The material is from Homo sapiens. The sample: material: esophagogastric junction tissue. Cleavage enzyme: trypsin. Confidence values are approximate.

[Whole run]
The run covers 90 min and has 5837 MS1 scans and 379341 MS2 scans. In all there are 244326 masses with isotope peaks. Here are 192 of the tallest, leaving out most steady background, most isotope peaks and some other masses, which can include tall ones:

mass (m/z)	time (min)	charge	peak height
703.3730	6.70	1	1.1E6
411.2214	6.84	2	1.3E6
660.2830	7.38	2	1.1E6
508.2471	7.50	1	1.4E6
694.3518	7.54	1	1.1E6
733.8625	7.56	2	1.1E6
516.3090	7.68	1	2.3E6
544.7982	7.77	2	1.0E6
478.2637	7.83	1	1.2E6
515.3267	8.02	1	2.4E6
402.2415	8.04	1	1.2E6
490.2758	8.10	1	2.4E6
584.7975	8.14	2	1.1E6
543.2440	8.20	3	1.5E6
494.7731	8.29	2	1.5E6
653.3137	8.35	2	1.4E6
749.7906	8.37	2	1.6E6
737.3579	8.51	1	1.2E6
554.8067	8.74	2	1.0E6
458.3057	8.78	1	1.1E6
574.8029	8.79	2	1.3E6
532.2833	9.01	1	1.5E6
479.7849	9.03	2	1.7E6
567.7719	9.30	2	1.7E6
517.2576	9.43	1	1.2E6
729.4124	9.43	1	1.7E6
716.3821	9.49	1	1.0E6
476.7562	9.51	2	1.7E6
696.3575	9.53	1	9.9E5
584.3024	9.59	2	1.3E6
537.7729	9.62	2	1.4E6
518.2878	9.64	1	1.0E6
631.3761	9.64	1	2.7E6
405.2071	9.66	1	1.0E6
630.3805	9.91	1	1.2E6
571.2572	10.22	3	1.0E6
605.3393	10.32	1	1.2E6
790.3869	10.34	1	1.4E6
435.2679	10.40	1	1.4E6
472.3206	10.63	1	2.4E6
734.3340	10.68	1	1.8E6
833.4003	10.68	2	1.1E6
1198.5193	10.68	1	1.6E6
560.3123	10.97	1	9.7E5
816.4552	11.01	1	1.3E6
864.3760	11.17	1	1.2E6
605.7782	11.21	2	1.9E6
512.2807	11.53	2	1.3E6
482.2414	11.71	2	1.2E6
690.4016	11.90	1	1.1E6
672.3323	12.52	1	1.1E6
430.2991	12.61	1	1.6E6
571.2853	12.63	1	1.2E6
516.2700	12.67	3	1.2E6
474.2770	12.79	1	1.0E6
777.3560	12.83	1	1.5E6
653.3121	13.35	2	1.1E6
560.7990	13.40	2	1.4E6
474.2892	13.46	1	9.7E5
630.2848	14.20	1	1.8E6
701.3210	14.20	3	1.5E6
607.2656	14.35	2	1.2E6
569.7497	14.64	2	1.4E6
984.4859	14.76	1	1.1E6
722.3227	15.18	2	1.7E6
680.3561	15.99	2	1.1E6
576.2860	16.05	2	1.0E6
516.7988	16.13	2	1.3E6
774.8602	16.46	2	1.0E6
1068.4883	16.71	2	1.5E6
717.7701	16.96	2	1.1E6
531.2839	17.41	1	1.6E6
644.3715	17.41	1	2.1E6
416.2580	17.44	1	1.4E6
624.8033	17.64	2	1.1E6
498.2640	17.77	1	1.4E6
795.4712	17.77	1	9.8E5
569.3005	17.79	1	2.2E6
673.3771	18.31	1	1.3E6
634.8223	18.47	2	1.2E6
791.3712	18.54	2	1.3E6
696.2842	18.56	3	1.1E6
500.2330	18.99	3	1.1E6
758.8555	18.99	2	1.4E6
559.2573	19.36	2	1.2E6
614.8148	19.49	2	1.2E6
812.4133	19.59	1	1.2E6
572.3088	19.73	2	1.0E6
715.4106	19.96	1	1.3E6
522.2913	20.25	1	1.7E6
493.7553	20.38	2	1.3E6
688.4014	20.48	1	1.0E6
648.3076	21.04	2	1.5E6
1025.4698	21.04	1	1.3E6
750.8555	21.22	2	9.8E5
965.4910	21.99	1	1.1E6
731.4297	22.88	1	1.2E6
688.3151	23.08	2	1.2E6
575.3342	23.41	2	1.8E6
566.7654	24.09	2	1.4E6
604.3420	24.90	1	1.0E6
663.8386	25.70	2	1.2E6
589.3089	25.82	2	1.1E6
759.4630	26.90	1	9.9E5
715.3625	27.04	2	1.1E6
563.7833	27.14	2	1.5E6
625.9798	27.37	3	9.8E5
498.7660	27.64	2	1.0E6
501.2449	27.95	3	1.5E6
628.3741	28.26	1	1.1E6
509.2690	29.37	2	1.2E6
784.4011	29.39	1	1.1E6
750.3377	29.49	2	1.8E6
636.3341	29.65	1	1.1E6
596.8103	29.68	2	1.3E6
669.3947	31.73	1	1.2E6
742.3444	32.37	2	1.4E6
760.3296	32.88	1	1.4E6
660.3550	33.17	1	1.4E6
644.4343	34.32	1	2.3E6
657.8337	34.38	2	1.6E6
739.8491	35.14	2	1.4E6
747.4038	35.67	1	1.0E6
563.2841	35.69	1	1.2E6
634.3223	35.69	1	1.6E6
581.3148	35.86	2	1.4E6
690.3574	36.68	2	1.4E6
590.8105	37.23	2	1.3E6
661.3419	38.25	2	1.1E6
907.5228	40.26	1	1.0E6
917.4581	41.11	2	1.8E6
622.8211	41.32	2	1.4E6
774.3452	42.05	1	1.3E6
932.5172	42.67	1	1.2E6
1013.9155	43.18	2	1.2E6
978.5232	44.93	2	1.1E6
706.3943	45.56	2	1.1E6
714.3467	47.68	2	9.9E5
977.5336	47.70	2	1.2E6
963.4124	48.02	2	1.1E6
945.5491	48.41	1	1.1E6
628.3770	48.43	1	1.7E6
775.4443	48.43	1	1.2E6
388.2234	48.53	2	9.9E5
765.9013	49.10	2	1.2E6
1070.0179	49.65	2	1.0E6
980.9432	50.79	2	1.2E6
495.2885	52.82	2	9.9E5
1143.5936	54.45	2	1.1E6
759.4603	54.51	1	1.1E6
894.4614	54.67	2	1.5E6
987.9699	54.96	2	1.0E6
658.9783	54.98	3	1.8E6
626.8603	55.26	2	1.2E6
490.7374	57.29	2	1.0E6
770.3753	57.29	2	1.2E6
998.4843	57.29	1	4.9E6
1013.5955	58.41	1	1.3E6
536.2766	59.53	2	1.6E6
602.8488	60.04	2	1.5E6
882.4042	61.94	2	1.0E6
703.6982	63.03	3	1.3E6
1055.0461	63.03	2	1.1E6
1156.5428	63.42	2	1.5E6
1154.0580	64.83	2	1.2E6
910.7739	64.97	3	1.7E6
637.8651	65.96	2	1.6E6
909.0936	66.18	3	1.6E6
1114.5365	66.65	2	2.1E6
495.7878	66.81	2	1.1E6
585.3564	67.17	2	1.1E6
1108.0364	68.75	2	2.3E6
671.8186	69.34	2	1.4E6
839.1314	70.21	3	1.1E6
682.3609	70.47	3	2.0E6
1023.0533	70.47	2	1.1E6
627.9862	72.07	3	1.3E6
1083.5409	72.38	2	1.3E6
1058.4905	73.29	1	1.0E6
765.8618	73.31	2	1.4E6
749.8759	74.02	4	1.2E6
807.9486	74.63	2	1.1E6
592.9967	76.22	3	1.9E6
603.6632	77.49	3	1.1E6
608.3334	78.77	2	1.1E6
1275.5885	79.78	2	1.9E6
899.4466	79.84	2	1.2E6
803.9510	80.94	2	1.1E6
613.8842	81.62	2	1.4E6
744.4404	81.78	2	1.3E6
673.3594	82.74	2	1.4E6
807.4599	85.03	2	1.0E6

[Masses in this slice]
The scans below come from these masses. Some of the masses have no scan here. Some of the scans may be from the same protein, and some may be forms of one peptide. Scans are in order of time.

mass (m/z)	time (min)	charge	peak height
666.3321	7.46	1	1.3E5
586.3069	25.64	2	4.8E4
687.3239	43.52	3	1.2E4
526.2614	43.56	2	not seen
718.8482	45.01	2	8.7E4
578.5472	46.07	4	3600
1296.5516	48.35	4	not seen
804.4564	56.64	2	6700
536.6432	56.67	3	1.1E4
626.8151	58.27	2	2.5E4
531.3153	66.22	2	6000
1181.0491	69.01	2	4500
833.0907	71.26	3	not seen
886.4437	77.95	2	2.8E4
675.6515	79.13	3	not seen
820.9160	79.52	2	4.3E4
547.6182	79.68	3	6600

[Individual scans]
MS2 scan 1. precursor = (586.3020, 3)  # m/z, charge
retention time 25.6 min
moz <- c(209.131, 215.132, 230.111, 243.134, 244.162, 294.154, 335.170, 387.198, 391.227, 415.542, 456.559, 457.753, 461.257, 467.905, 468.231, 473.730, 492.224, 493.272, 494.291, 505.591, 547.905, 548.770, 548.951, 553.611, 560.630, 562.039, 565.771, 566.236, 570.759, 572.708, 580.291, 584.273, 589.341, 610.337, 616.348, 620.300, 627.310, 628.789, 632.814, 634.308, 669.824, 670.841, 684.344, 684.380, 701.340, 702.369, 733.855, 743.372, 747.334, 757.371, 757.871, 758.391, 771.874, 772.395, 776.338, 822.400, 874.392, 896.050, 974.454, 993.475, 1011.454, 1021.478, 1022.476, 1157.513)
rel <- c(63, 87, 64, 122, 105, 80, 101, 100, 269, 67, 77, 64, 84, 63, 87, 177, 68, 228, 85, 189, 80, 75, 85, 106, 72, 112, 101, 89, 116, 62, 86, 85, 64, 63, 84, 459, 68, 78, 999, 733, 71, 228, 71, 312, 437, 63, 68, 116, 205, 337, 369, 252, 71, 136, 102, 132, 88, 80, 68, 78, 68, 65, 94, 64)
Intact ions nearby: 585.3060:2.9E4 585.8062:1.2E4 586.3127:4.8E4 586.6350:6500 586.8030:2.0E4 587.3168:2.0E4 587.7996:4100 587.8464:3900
Peaks accounted for: y2 at 244.162, y3 at 391.227, y6 at 684.380, y11^2 at 632.814, y12^2 at 701.340, y13^2 at 757.871, y13^3 at 505.591, y14^2 at 822.400, b2 at 243.134, b4 at 493.272, b8 at 974.454, b10^2 at 565.771, b11^2 at 634.308, b13^2 at 757.371, y5-NH3 at 610.337, precursor-H2O^3 at 580.291, int(HVG) at 294.154
Candidates:
1. LEIHPC(cam)SHVGHVFPK, probability 0.99
Protein: Polypeptide N-acetylgalactosaminyltransferase 4 (GALNT4, Q8N4A0)

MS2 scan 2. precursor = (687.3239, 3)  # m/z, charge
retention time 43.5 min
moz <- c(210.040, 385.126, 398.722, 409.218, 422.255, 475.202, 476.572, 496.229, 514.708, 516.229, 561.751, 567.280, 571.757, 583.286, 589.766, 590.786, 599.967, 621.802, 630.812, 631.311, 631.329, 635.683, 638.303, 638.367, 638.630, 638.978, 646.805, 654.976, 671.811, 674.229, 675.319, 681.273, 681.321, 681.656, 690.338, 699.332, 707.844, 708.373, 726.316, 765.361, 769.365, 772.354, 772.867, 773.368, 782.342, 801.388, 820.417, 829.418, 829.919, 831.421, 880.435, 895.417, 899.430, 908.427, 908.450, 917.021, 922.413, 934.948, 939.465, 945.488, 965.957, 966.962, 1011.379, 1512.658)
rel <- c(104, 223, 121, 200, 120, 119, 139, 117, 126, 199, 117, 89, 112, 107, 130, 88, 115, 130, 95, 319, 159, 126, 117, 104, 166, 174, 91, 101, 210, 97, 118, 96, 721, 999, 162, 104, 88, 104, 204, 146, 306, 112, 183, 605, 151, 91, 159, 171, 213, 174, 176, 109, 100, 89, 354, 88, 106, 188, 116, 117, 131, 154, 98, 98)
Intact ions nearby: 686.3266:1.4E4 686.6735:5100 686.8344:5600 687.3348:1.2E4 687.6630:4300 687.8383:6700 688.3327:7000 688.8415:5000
Peaks accounted for: y3 at 409.218, y6 at 769.365, y8 at 939.465, y11^2 at 630.812, y12^2 at 699.332, y13^2 at 772.867, y14^2 at 829.418, y16^2 at 908.450, y17^2 at 965.957, b5 at 516.229, b11^2 at 589.766, b13^2 at 726.316, y11-H2O^2 at 621.802, y12-H2O^2 at 690.338, y14-H2O^2 at 820.417, y16-H2O^2 at 899.430, b7-H2O at 782.342, precursor-H2O^3 at 681.321, precursor-NH3^3 at 681.656, y14^2 isotope at 829.919
Candidates:
1. EDGTIFHPHSGLC(cam)LSAYR, probability 0.99
Protein: Polypeptide N-acetylgalactosaminyltransferase 4 (GALNT4, Q8N4A0)

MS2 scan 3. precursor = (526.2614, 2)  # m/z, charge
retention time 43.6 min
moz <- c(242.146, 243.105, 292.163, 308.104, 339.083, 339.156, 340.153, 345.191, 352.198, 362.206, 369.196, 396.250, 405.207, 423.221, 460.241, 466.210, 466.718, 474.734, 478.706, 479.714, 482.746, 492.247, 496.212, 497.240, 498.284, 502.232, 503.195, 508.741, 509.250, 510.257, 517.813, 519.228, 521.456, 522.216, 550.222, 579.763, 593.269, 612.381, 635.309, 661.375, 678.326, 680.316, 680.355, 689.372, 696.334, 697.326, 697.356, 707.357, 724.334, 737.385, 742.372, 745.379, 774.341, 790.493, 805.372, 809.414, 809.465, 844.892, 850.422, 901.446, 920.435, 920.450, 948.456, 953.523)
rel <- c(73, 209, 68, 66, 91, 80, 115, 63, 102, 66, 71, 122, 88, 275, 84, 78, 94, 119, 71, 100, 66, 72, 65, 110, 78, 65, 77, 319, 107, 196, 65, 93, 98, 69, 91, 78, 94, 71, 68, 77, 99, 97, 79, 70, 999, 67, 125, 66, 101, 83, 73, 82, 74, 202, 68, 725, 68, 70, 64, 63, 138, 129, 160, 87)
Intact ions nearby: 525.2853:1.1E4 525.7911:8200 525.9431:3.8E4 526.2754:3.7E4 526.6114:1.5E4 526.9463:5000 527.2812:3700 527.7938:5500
Peaks accounted for: y3 at 423.221, y4 at 510.257, y5 at 696.334, y6 at 809.414, y6^2 at 405.207, b2 at 243.105, y4-H2O at 492.247, y5-H2O at 678.326, y5-NH3^2 at 340.153, y7-NH3 at 920.450, y7-H2O^2 at 460.241
Candidates:
1. NQIWSFEK, probability 0.95
Protein: Polypeptide N-acetylgalactosaminyltransferase 4 (GALNT4, Q8N4A0)

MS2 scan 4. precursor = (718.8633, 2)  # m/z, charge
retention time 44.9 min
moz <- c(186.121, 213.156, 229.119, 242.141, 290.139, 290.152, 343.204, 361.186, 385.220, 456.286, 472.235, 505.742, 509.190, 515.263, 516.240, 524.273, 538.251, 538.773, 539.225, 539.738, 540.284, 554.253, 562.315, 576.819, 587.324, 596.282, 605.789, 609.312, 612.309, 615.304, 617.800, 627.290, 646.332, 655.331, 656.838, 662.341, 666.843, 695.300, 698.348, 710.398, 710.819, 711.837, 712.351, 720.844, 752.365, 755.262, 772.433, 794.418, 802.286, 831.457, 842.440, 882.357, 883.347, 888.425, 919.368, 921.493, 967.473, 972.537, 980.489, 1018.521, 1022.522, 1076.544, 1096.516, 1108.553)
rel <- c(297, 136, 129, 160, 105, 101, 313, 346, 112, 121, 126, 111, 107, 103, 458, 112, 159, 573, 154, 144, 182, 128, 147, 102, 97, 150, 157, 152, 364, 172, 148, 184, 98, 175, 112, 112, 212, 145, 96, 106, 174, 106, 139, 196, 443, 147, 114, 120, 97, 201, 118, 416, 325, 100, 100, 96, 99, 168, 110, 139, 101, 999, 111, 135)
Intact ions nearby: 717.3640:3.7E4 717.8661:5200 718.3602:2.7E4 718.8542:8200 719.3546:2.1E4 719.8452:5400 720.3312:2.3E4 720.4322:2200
Peaks accounted for: y4 at 516.240, y5 at 615.304, y6 at 752.365, y9 at 1076.544, y9^2 at 538.773, y10^2 at 612.309, b3 at 361.186, b8 at 921.493, a2 at 186.121
Candidates:
1. NVFPNLHVPEDR, probability 0.80
2. another sequence or form, probability 0.20
Protein: Polypeptide N-acetylgalactosaminyltransferase 4 (GALNT4, Q8N4A0), if the peptide is right

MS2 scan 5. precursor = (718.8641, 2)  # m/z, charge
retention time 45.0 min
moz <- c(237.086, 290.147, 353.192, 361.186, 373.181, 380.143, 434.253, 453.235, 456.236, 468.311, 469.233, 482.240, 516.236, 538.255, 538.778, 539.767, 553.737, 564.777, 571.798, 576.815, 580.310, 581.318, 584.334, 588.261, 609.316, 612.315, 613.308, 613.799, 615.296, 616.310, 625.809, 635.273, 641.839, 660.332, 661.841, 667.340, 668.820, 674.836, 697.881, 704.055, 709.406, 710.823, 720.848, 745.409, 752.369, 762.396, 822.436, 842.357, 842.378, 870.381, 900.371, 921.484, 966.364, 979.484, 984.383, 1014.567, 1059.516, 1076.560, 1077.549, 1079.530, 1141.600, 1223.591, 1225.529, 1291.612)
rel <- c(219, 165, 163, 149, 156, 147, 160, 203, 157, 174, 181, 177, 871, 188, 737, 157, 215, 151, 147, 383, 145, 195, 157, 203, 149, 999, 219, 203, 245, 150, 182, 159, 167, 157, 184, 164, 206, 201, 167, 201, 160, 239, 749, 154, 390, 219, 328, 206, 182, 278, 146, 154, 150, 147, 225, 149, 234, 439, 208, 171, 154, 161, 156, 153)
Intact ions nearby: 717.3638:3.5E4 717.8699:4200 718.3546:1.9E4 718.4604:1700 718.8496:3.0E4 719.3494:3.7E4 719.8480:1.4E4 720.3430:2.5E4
Peaks accounted for: y2 at 290.147, y4 at 516.236, y6 at 752.369, y8 at 979.484, y9 at 1076.560, y9^2 at 538.778, y10^2 at 612.315, y11^2 at 661.841, b3 at 361.186, b7 at 822.436, b8 at 921.484, y9-NH3 at 1059.516
Candidates:
1. NVFPNLHVPEDR, probability 0.99
Protein: Polypeptide N-acetylgalactosaminyltransferase 4 (GALNT4, Q8N4A0)

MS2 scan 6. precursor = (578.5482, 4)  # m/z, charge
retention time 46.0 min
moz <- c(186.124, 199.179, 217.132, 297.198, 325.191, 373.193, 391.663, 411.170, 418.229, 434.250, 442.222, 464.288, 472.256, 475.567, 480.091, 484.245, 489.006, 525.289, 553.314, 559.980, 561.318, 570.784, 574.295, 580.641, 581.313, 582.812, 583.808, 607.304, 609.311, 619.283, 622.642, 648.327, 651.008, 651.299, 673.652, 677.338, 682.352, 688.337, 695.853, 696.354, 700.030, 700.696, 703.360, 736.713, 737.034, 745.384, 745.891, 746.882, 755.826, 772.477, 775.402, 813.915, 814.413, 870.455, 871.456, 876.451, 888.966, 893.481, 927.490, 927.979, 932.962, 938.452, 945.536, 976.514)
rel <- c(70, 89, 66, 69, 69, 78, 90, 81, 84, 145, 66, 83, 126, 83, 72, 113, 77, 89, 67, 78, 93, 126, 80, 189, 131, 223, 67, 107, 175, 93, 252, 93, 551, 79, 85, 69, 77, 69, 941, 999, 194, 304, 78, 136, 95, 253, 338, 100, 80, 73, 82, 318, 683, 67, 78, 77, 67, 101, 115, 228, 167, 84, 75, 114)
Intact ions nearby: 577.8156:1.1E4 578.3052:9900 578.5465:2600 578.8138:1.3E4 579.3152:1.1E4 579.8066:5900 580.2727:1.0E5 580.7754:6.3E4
Peaks accounted for: y5 at 553.314, y8 at 893.481, y9^2 at 525.289, y10^2 at 582.812, y12^2 at 695.853, y13^2 at 745.384, y14^2 at 813.915, y15^2 at 870.455, y15^3 at 580.641, y16^2 at 927.490, y17^3 at 651.008, y18^3 at 700.030, b10^2 at 574.295, y8-NH3 at 876.451, a2 at 186.124, int(FPNL) at 472.256, int(PNLHV) at 561.318, y12^2 isotope at 696.354, y13^2 isotope at 745.891
Candidates:
1. NVFPNLHVPEDRPGWHGAIR, probability 0.99
Protein: Polypeptide N-acetylgalactosaminyltransferase 4 (GALNT4, Q8N4A0)

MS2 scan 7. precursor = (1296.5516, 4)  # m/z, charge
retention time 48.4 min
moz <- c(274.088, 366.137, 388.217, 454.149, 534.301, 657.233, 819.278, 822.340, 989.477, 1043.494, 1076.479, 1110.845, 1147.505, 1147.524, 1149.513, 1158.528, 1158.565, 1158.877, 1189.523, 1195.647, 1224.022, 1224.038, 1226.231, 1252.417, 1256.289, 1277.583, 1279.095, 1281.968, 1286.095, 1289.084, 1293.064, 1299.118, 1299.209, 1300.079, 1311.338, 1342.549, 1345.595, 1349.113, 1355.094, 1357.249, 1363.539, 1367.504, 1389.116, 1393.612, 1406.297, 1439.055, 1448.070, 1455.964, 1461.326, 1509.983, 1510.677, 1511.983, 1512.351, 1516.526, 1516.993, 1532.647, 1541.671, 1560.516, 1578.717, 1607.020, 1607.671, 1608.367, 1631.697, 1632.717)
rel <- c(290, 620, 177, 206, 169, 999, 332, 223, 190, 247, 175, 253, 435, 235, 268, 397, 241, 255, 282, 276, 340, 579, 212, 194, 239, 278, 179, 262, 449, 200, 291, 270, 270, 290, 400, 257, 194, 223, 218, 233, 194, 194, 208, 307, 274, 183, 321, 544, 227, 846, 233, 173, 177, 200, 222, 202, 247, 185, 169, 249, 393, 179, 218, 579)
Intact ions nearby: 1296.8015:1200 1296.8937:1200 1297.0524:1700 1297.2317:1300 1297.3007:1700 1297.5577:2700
Peaks accounted for: nothing assigned
Candidates: unassigned

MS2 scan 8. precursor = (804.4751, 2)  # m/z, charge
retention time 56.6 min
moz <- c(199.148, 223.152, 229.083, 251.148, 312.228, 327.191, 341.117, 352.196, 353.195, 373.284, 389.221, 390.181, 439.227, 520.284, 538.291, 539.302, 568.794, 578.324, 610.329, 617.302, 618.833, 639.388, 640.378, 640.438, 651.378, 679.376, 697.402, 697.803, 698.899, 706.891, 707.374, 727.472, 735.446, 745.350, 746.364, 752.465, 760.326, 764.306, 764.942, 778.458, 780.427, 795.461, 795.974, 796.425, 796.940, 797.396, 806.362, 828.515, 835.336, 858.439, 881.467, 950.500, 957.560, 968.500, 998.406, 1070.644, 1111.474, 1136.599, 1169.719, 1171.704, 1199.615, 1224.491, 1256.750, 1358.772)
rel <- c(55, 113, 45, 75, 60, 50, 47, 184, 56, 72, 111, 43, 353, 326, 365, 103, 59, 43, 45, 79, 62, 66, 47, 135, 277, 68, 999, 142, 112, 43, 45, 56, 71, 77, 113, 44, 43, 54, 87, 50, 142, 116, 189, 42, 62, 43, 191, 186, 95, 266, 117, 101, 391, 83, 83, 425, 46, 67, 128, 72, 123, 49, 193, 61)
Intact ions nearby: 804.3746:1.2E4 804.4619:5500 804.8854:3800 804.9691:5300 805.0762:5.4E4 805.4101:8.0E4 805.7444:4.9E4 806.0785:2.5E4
Peaks accounted for: y3 at 373.284, y6 at 640.438, y7 at 727.472, y8 at 828.515, y9 at 957.560, y10 at 1070.644, y11 at 1169.719, y12 at 1256.750, y13^2 at 697.402, b3 at 352.196, b4 at 439.227, b5 at 538.291, b6 at 651.378, b7 at 780.427, b8 at 881.467, b9 at 968.500, b11 at 1136.599, b11^2 at 568.794, b5-H2O at 520.284, b9-H2O at 950.500, precursor-H2O^2 at 795.461, precursor-NH3^2 at 795.974, int(IH) at 251.148
Candidates:
1. TIHSVLETSPAVLLK, probability 0.99
Protein: Polypeptide N-acetylgalactosaminyltransferase 4 (GALNT4, Q8N4A0)
Probably mixed in: VVLVNNILQNAQER (2+), giving b3 at 312.228, y5 at 617.302, b7 at 752.465, y7 at 858.439, y10 at 1199.615

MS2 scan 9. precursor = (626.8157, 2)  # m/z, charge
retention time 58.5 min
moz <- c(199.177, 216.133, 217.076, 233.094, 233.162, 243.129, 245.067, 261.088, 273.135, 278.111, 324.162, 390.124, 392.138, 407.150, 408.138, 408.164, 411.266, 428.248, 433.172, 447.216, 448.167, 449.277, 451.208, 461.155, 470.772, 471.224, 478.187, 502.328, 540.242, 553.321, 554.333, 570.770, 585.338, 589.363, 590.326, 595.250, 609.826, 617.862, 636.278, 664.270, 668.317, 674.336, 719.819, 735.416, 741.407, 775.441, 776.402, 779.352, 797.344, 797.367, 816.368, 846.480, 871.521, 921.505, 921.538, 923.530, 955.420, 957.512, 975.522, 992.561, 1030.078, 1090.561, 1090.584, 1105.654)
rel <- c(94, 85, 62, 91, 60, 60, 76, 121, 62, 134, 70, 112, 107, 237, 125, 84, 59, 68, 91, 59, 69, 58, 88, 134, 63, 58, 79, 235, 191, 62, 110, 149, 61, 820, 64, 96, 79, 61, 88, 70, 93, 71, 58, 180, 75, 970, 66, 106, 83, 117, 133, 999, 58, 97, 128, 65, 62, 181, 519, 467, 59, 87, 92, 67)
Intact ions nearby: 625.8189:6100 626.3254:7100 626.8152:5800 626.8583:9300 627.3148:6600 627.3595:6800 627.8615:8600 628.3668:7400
Peaks accounted for: y4 at 502.328, y5 at 589.363, y6 at 775.441, y7 at 846.480, y8 at 975.522, b2 at 278.111, b3 at 407.150, b4 at 478.187, b5 at 664.270, y8-H2O at 957.512, b2-NH3 at 261.088, b3-NH3 at 390.124, b4-NH3 at 461.155, a5 at 636.278
Candidates:
1. YNEAWSTLLR, probability 0.99
Protein: Polypeptide N-acetylgalactosaminyltransferase 4 (GALNT4, Q8N4A0) (or a close relative)

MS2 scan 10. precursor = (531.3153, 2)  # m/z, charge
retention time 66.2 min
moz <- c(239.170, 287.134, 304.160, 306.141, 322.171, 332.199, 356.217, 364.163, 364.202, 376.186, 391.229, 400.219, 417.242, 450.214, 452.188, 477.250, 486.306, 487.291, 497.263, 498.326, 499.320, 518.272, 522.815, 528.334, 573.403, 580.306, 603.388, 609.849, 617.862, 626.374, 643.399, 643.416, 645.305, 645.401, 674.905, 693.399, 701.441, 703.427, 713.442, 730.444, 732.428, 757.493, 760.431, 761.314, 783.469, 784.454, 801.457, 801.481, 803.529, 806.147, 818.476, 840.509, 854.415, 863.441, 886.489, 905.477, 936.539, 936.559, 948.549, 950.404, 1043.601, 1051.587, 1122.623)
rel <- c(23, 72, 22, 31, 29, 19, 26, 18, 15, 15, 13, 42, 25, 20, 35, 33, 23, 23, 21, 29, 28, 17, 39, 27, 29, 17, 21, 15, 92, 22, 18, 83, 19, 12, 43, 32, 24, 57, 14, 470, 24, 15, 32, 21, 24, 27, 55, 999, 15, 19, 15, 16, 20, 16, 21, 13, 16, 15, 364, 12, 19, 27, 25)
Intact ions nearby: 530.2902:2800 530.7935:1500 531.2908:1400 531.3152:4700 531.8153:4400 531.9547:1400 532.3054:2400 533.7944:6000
Peaks accounted for: y2 at 304.160, y3 at 417.242, y5 at 643.416, y6 at 730.444, y7 at 801.481, y8 at 948.549, b3 at 332.199, b6 at 645.401, y2-NH3 at 287.134, y3-NH3 at 400.219, y7-H2O at 783.469, y7-NH3 at 784.454, precursor-NH3^2 at 522.815, int(LLE) at 356.217
Candidates:
1. IFASLLLER, probability 0.99
Protein: DENN domain-containing protein 2B (DENND2B, P78524)

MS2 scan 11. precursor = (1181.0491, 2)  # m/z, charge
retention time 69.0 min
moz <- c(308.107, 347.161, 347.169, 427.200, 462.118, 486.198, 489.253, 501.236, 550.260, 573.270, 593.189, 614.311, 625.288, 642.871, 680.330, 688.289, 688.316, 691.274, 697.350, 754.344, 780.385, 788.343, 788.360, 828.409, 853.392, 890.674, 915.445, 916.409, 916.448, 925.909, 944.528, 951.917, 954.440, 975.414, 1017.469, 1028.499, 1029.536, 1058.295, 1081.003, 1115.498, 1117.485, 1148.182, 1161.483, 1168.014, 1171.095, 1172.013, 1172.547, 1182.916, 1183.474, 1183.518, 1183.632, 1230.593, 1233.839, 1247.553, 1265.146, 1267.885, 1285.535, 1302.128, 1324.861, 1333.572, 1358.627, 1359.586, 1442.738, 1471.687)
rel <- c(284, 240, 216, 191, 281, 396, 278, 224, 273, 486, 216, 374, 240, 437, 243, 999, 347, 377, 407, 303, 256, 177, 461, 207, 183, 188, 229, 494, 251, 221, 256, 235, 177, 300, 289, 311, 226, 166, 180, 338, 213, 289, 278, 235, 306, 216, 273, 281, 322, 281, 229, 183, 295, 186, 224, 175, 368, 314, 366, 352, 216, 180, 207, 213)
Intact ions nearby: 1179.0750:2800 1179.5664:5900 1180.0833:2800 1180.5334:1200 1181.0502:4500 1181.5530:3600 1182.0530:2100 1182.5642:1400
Peaks accounted for: y3 at 347.169, y5 at 573.270, y6 at 688.289, y8 at 916.409, y10 at 1115.498, y12 at 1333.572, b6 at 614.311, b9 at 915.445, y18-NH3^2 at 951.917, b7-H2O at 697.350, precursor-NH3^2 at 1172.547, b9 isotope at 916.448
Candidates:
1. NVDIATTEALSMAQEVDPEGDR, probability 0.70
2. another sequence or form, probability 0.30
Protein: Interferon-induced GTP-binding protein Mx1 (MX1, P20591), if the peptide is right

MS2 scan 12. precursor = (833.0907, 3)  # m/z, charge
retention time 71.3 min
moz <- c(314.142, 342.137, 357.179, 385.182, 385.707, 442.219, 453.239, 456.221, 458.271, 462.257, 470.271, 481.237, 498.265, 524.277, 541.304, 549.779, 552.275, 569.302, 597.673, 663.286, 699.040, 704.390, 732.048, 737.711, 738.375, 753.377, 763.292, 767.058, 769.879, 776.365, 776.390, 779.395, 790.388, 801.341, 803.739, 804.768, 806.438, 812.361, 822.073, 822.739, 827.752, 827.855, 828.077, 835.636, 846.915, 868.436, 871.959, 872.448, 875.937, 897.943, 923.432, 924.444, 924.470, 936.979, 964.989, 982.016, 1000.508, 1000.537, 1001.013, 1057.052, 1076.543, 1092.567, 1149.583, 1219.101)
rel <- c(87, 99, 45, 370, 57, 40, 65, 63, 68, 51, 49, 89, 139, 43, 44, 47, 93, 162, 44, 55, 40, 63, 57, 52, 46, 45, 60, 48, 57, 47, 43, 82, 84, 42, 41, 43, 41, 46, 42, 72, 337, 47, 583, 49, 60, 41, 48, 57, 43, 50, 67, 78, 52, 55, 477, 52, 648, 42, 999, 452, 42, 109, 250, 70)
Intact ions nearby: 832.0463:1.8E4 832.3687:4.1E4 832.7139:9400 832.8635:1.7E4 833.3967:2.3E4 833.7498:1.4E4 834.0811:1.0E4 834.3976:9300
Peaks accounted for: y6 at 704.390, y16^2 at 871.959, y18^2 at 964.989, y19^2 at 1000.508, y20^2 at 1057.052, y21^2 at 1092.567, y22^2 at 1149.583, b3 at 314.142, b4 at 385.182, b5 at 498.265, b6 at 569.302, b16^2 at 790.388, b17^2 at 846.915, b5-NH3 at 481.237, b6-NH3 at 552.275, a5 at 470.271, a6 at 541.304, y19^2 isotope at 1001.013
Candidates:
1. AQNAIAGEGMGISHELITLEISSR, probability 0.90
Protein: Interferon-induced GTP-binding protein Mx1 (MX1, P20591)

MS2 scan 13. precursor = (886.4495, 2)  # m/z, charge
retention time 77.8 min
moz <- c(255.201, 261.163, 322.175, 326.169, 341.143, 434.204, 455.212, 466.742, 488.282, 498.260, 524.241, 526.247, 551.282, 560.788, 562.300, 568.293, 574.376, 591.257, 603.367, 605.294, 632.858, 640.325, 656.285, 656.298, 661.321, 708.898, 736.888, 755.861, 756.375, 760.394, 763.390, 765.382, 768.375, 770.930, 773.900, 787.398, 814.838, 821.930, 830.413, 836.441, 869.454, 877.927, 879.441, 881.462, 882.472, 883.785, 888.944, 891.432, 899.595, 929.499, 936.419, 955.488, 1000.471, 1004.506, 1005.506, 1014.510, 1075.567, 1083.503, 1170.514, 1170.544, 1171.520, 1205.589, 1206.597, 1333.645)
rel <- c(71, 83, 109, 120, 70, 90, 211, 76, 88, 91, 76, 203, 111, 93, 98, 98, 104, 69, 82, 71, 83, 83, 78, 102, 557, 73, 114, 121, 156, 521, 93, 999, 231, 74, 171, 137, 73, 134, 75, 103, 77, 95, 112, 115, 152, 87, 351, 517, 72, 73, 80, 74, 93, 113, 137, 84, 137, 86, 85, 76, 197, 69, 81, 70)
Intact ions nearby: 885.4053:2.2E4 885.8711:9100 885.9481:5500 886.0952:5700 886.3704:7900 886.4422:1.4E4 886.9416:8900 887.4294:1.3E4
Peaks accounted for: y4 at 434.204, y6 at 661.321, y7 at 760.394, y8 at 891.432, y9 at 1004.506, y10 at 1075.567, y12 at 1333.645, y14^2 at 765.382, y15^2 at 821.930, b5 at 568.293, b7 at 768.375, b8 at 881.462, y14-H2O^2 at 756.375, b3-H2O at 322.175, precursor-NH3^2 at 877.927, int(PVE) at 326.169, int(PVEE) at 455.212, int(PVEEA) at 526.247, y9 isotope at 1005.506
Candidates:
1. ELPVEEALMVNLGSDR, probability 0.99
Protein: DENN domain-containing protein 2B (DENND2B, P78524)

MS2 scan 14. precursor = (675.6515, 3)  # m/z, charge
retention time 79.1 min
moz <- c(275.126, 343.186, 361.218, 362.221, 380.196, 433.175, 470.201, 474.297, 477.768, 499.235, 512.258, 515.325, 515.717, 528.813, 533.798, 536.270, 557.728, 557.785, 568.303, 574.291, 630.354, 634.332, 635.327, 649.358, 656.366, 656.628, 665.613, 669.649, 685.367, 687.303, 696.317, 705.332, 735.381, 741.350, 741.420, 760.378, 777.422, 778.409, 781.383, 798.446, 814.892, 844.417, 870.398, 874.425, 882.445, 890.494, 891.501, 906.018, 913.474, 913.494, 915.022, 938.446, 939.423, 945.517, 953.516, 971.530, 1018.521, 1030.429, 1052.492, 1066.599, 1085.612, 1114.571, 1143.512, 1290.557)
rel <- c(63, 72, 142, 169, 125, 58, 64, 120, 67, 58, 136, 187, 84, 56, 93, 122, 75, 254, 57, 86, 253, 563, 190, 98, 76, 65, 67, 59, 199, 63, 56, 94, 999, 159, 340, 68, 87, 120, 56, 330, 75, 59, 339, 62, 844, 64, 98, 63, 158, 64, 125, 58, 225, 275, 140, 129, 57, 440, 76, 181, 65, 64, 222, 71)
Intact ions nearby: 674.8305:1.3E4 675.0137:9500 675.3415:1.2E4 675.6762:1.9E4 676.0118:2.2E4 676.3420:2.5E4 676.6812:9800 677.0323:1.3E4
Peaks accounted for: y3 at 361.218, y4 at 474.297, y5 at 634.332, y6 at 735.381, y7 at 882.445, b3 at 380.196, b6 at 741.350, b7 at 870.398, b8 at 1030.429, b8^2 at 515.717, b9 at 1143.512, b11^2 at 696.317, b11-H2O^2 at 687.303, precursor-H2O^3 at 669.649
Candidates:
1. LEHVDFEC(cam)LFTC(cam)LSVR, probability 0.99
Protein: DENN domain-containing protein 2B (DENND2B, P78524)

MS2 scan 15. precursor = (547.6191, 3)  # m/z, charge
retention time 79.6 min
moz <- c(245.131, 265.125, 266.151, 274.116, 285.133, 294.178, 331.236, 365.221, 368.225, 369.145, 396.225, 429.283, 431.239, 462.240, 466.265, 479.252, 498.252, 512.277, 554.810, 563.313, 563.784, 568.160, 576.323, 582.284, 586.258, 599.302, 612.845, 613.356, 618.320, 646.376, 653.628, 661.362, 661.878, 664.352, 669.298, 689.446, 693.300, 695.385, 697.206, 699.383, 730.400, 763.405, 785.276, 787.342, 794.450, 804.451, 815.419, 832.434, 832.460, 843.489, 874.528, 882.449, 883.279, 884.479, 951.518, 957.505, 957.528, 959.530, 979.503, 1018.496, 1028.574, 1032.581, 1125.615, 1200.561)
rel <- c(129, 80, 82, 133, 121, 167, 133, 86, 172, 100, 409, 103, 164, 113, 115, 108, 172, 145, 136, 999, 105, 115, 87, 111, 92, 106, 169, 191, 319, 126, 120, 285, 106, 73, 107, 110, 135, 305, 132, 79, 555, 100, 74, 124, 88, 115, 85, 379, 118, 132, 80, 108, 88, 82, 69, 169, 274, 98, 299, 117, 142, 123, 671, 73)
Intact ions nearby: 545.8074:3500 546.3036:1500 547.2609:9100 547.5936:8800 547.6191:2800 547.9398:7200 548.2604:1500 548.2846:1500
Peaks accounted for: y2 at 294.178, y3 at 431.239, y5 at 730.400, y6 at 843.489, y7 at 957.528, y8 at 1028.574, y9 at 1125.615, y9^2 at 563.313, y10^2 at 612.845, y11^2 at 661.362, y13^2 at 763.405, y4-H2O at 599.302, int(PANI) at 396.225, int(PANIIW) at 695.385
Candidates:
1. DGFPVPANIIWHFK, probability 0.99
Protein: Polypeptide N-acetylgalactosaminyltransferase 4 (GALNT4, Q8N4A0)

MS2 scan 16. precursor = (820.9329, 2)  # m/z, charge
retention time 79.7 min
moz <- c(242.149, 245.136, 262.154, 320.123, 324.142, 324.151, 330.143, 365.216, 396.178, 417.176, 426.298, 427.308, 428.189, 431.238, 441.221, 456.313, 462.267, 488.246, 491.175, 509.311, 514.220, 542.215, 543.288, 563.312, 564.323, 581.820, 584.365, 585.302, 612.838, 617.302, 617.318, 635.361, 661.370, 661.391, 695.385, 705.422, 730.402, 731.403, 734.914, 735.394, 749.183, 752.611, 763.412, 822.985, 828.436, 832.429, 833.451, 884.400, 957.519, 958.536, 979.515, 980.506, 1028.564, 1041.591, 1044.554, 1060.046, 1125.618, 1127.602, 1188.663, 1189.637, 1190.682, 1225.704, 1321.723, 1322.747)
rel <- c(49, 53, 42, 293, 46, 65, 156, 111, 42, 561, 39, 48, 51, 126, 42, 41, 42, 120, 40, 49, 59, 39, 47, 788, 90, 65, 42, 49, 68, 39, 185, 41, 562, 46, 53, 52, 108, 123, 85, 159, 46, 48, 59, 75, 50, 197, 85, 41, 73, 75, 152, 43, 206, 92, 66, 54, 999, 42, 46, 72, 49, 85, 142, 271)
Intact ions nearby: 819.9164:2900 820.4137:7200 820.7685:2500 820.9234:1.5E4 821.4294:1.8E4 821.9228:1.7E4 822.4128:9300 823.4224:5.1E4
The same neutral mass as scan 15, in a different charge state and at about the same time. Recurring here: scan 15's y3, y5, y7, y8, y9, y9^2, y11^2 and y13^2.
Peaks accounted for: y3 at 431.238, y4 at 617.318, y5 at 730.402, y7 at 957.519, y8 at 1028.564, y9 at 1125.618, y9^2 at 563.312, y11 at 1321.723, y11^2 at 661.370, y12^2 at 734.914, y13^2 at 763.412, b3 at 320.123, b4 at 417.176, int(WH) at 324.142, int(PVPA) at 365.216, int(PANIIW) at 695.385
Candidates:
1. DGFPVPANIIWHFK, probability 0.99
Protein: Polypeptide N-acetylgalactosaminyltransferase 4 (GALNT4, Q8N4A0)

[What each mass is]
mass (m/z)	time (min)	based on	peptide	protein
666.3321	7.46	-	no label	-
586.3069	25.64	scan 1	LEIHPC(cam)SHVGHVFPK	GALNT4
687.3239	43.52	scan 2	EDGTIFHPHSGLC(cam)LSAYR	GALNT4
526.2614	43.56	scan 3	NQIWSFEK	GALNT4
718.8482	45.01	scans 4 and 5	NVFPNLHVPEDR	GALNT4
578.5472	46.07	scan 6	NVFPNLHVPEDRPGWHGAIR	GALNT4
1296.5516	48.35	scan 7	no label	-
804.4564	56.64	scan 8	TIHSVLETSPAVLLK	GALNT4
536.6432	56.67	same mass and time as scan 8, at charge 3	TIHSVLETSPAVLLK	GALNT4
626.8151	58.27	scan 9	YNEAWSTLLR	GALNT4 (or a close relative)
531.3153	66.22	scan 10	IFASLLLER	DENND2B
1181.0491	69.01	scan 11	NVDIATTEALSMAQEVDPEGDR (uncertain)	MX1, if the peptide is right
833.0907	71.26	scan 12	AQNAIAGEGMGISHELITLEISSR	MX1
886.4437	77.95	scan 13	ELPVEEALMVNLGSDR	DENND2B
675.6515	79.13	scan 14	LEHVDFEC(cam)LFTC(cam)LSVR	DENND2B
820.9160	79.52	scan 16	DGFPVPANIIWHFK	GALNT4
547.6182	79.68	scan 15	DGFPVPANIIWHFK	GALNT4

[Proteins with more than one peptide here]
- Scans 1, 2, 3, 5, 6, 8, 9, 15 and 16: 8 peptides of Polypeptide N-acetylgalactosaminyltransferase 4 (GALNT4, Q8N4A0). These scans cover residues 144-168, 352-366, 430-449, 521-552 and 571-578 of its 578 residues. 1 of the peptides could also come from a close relative. Scan 4 may belong here too.
- Scans 10, 13 and 14: 3 peptides of DENN domain-containing protein 2B (DENND2B, P78524). These scans cover residues 869-884, 889-897 and 961-976 of its 1137 residues.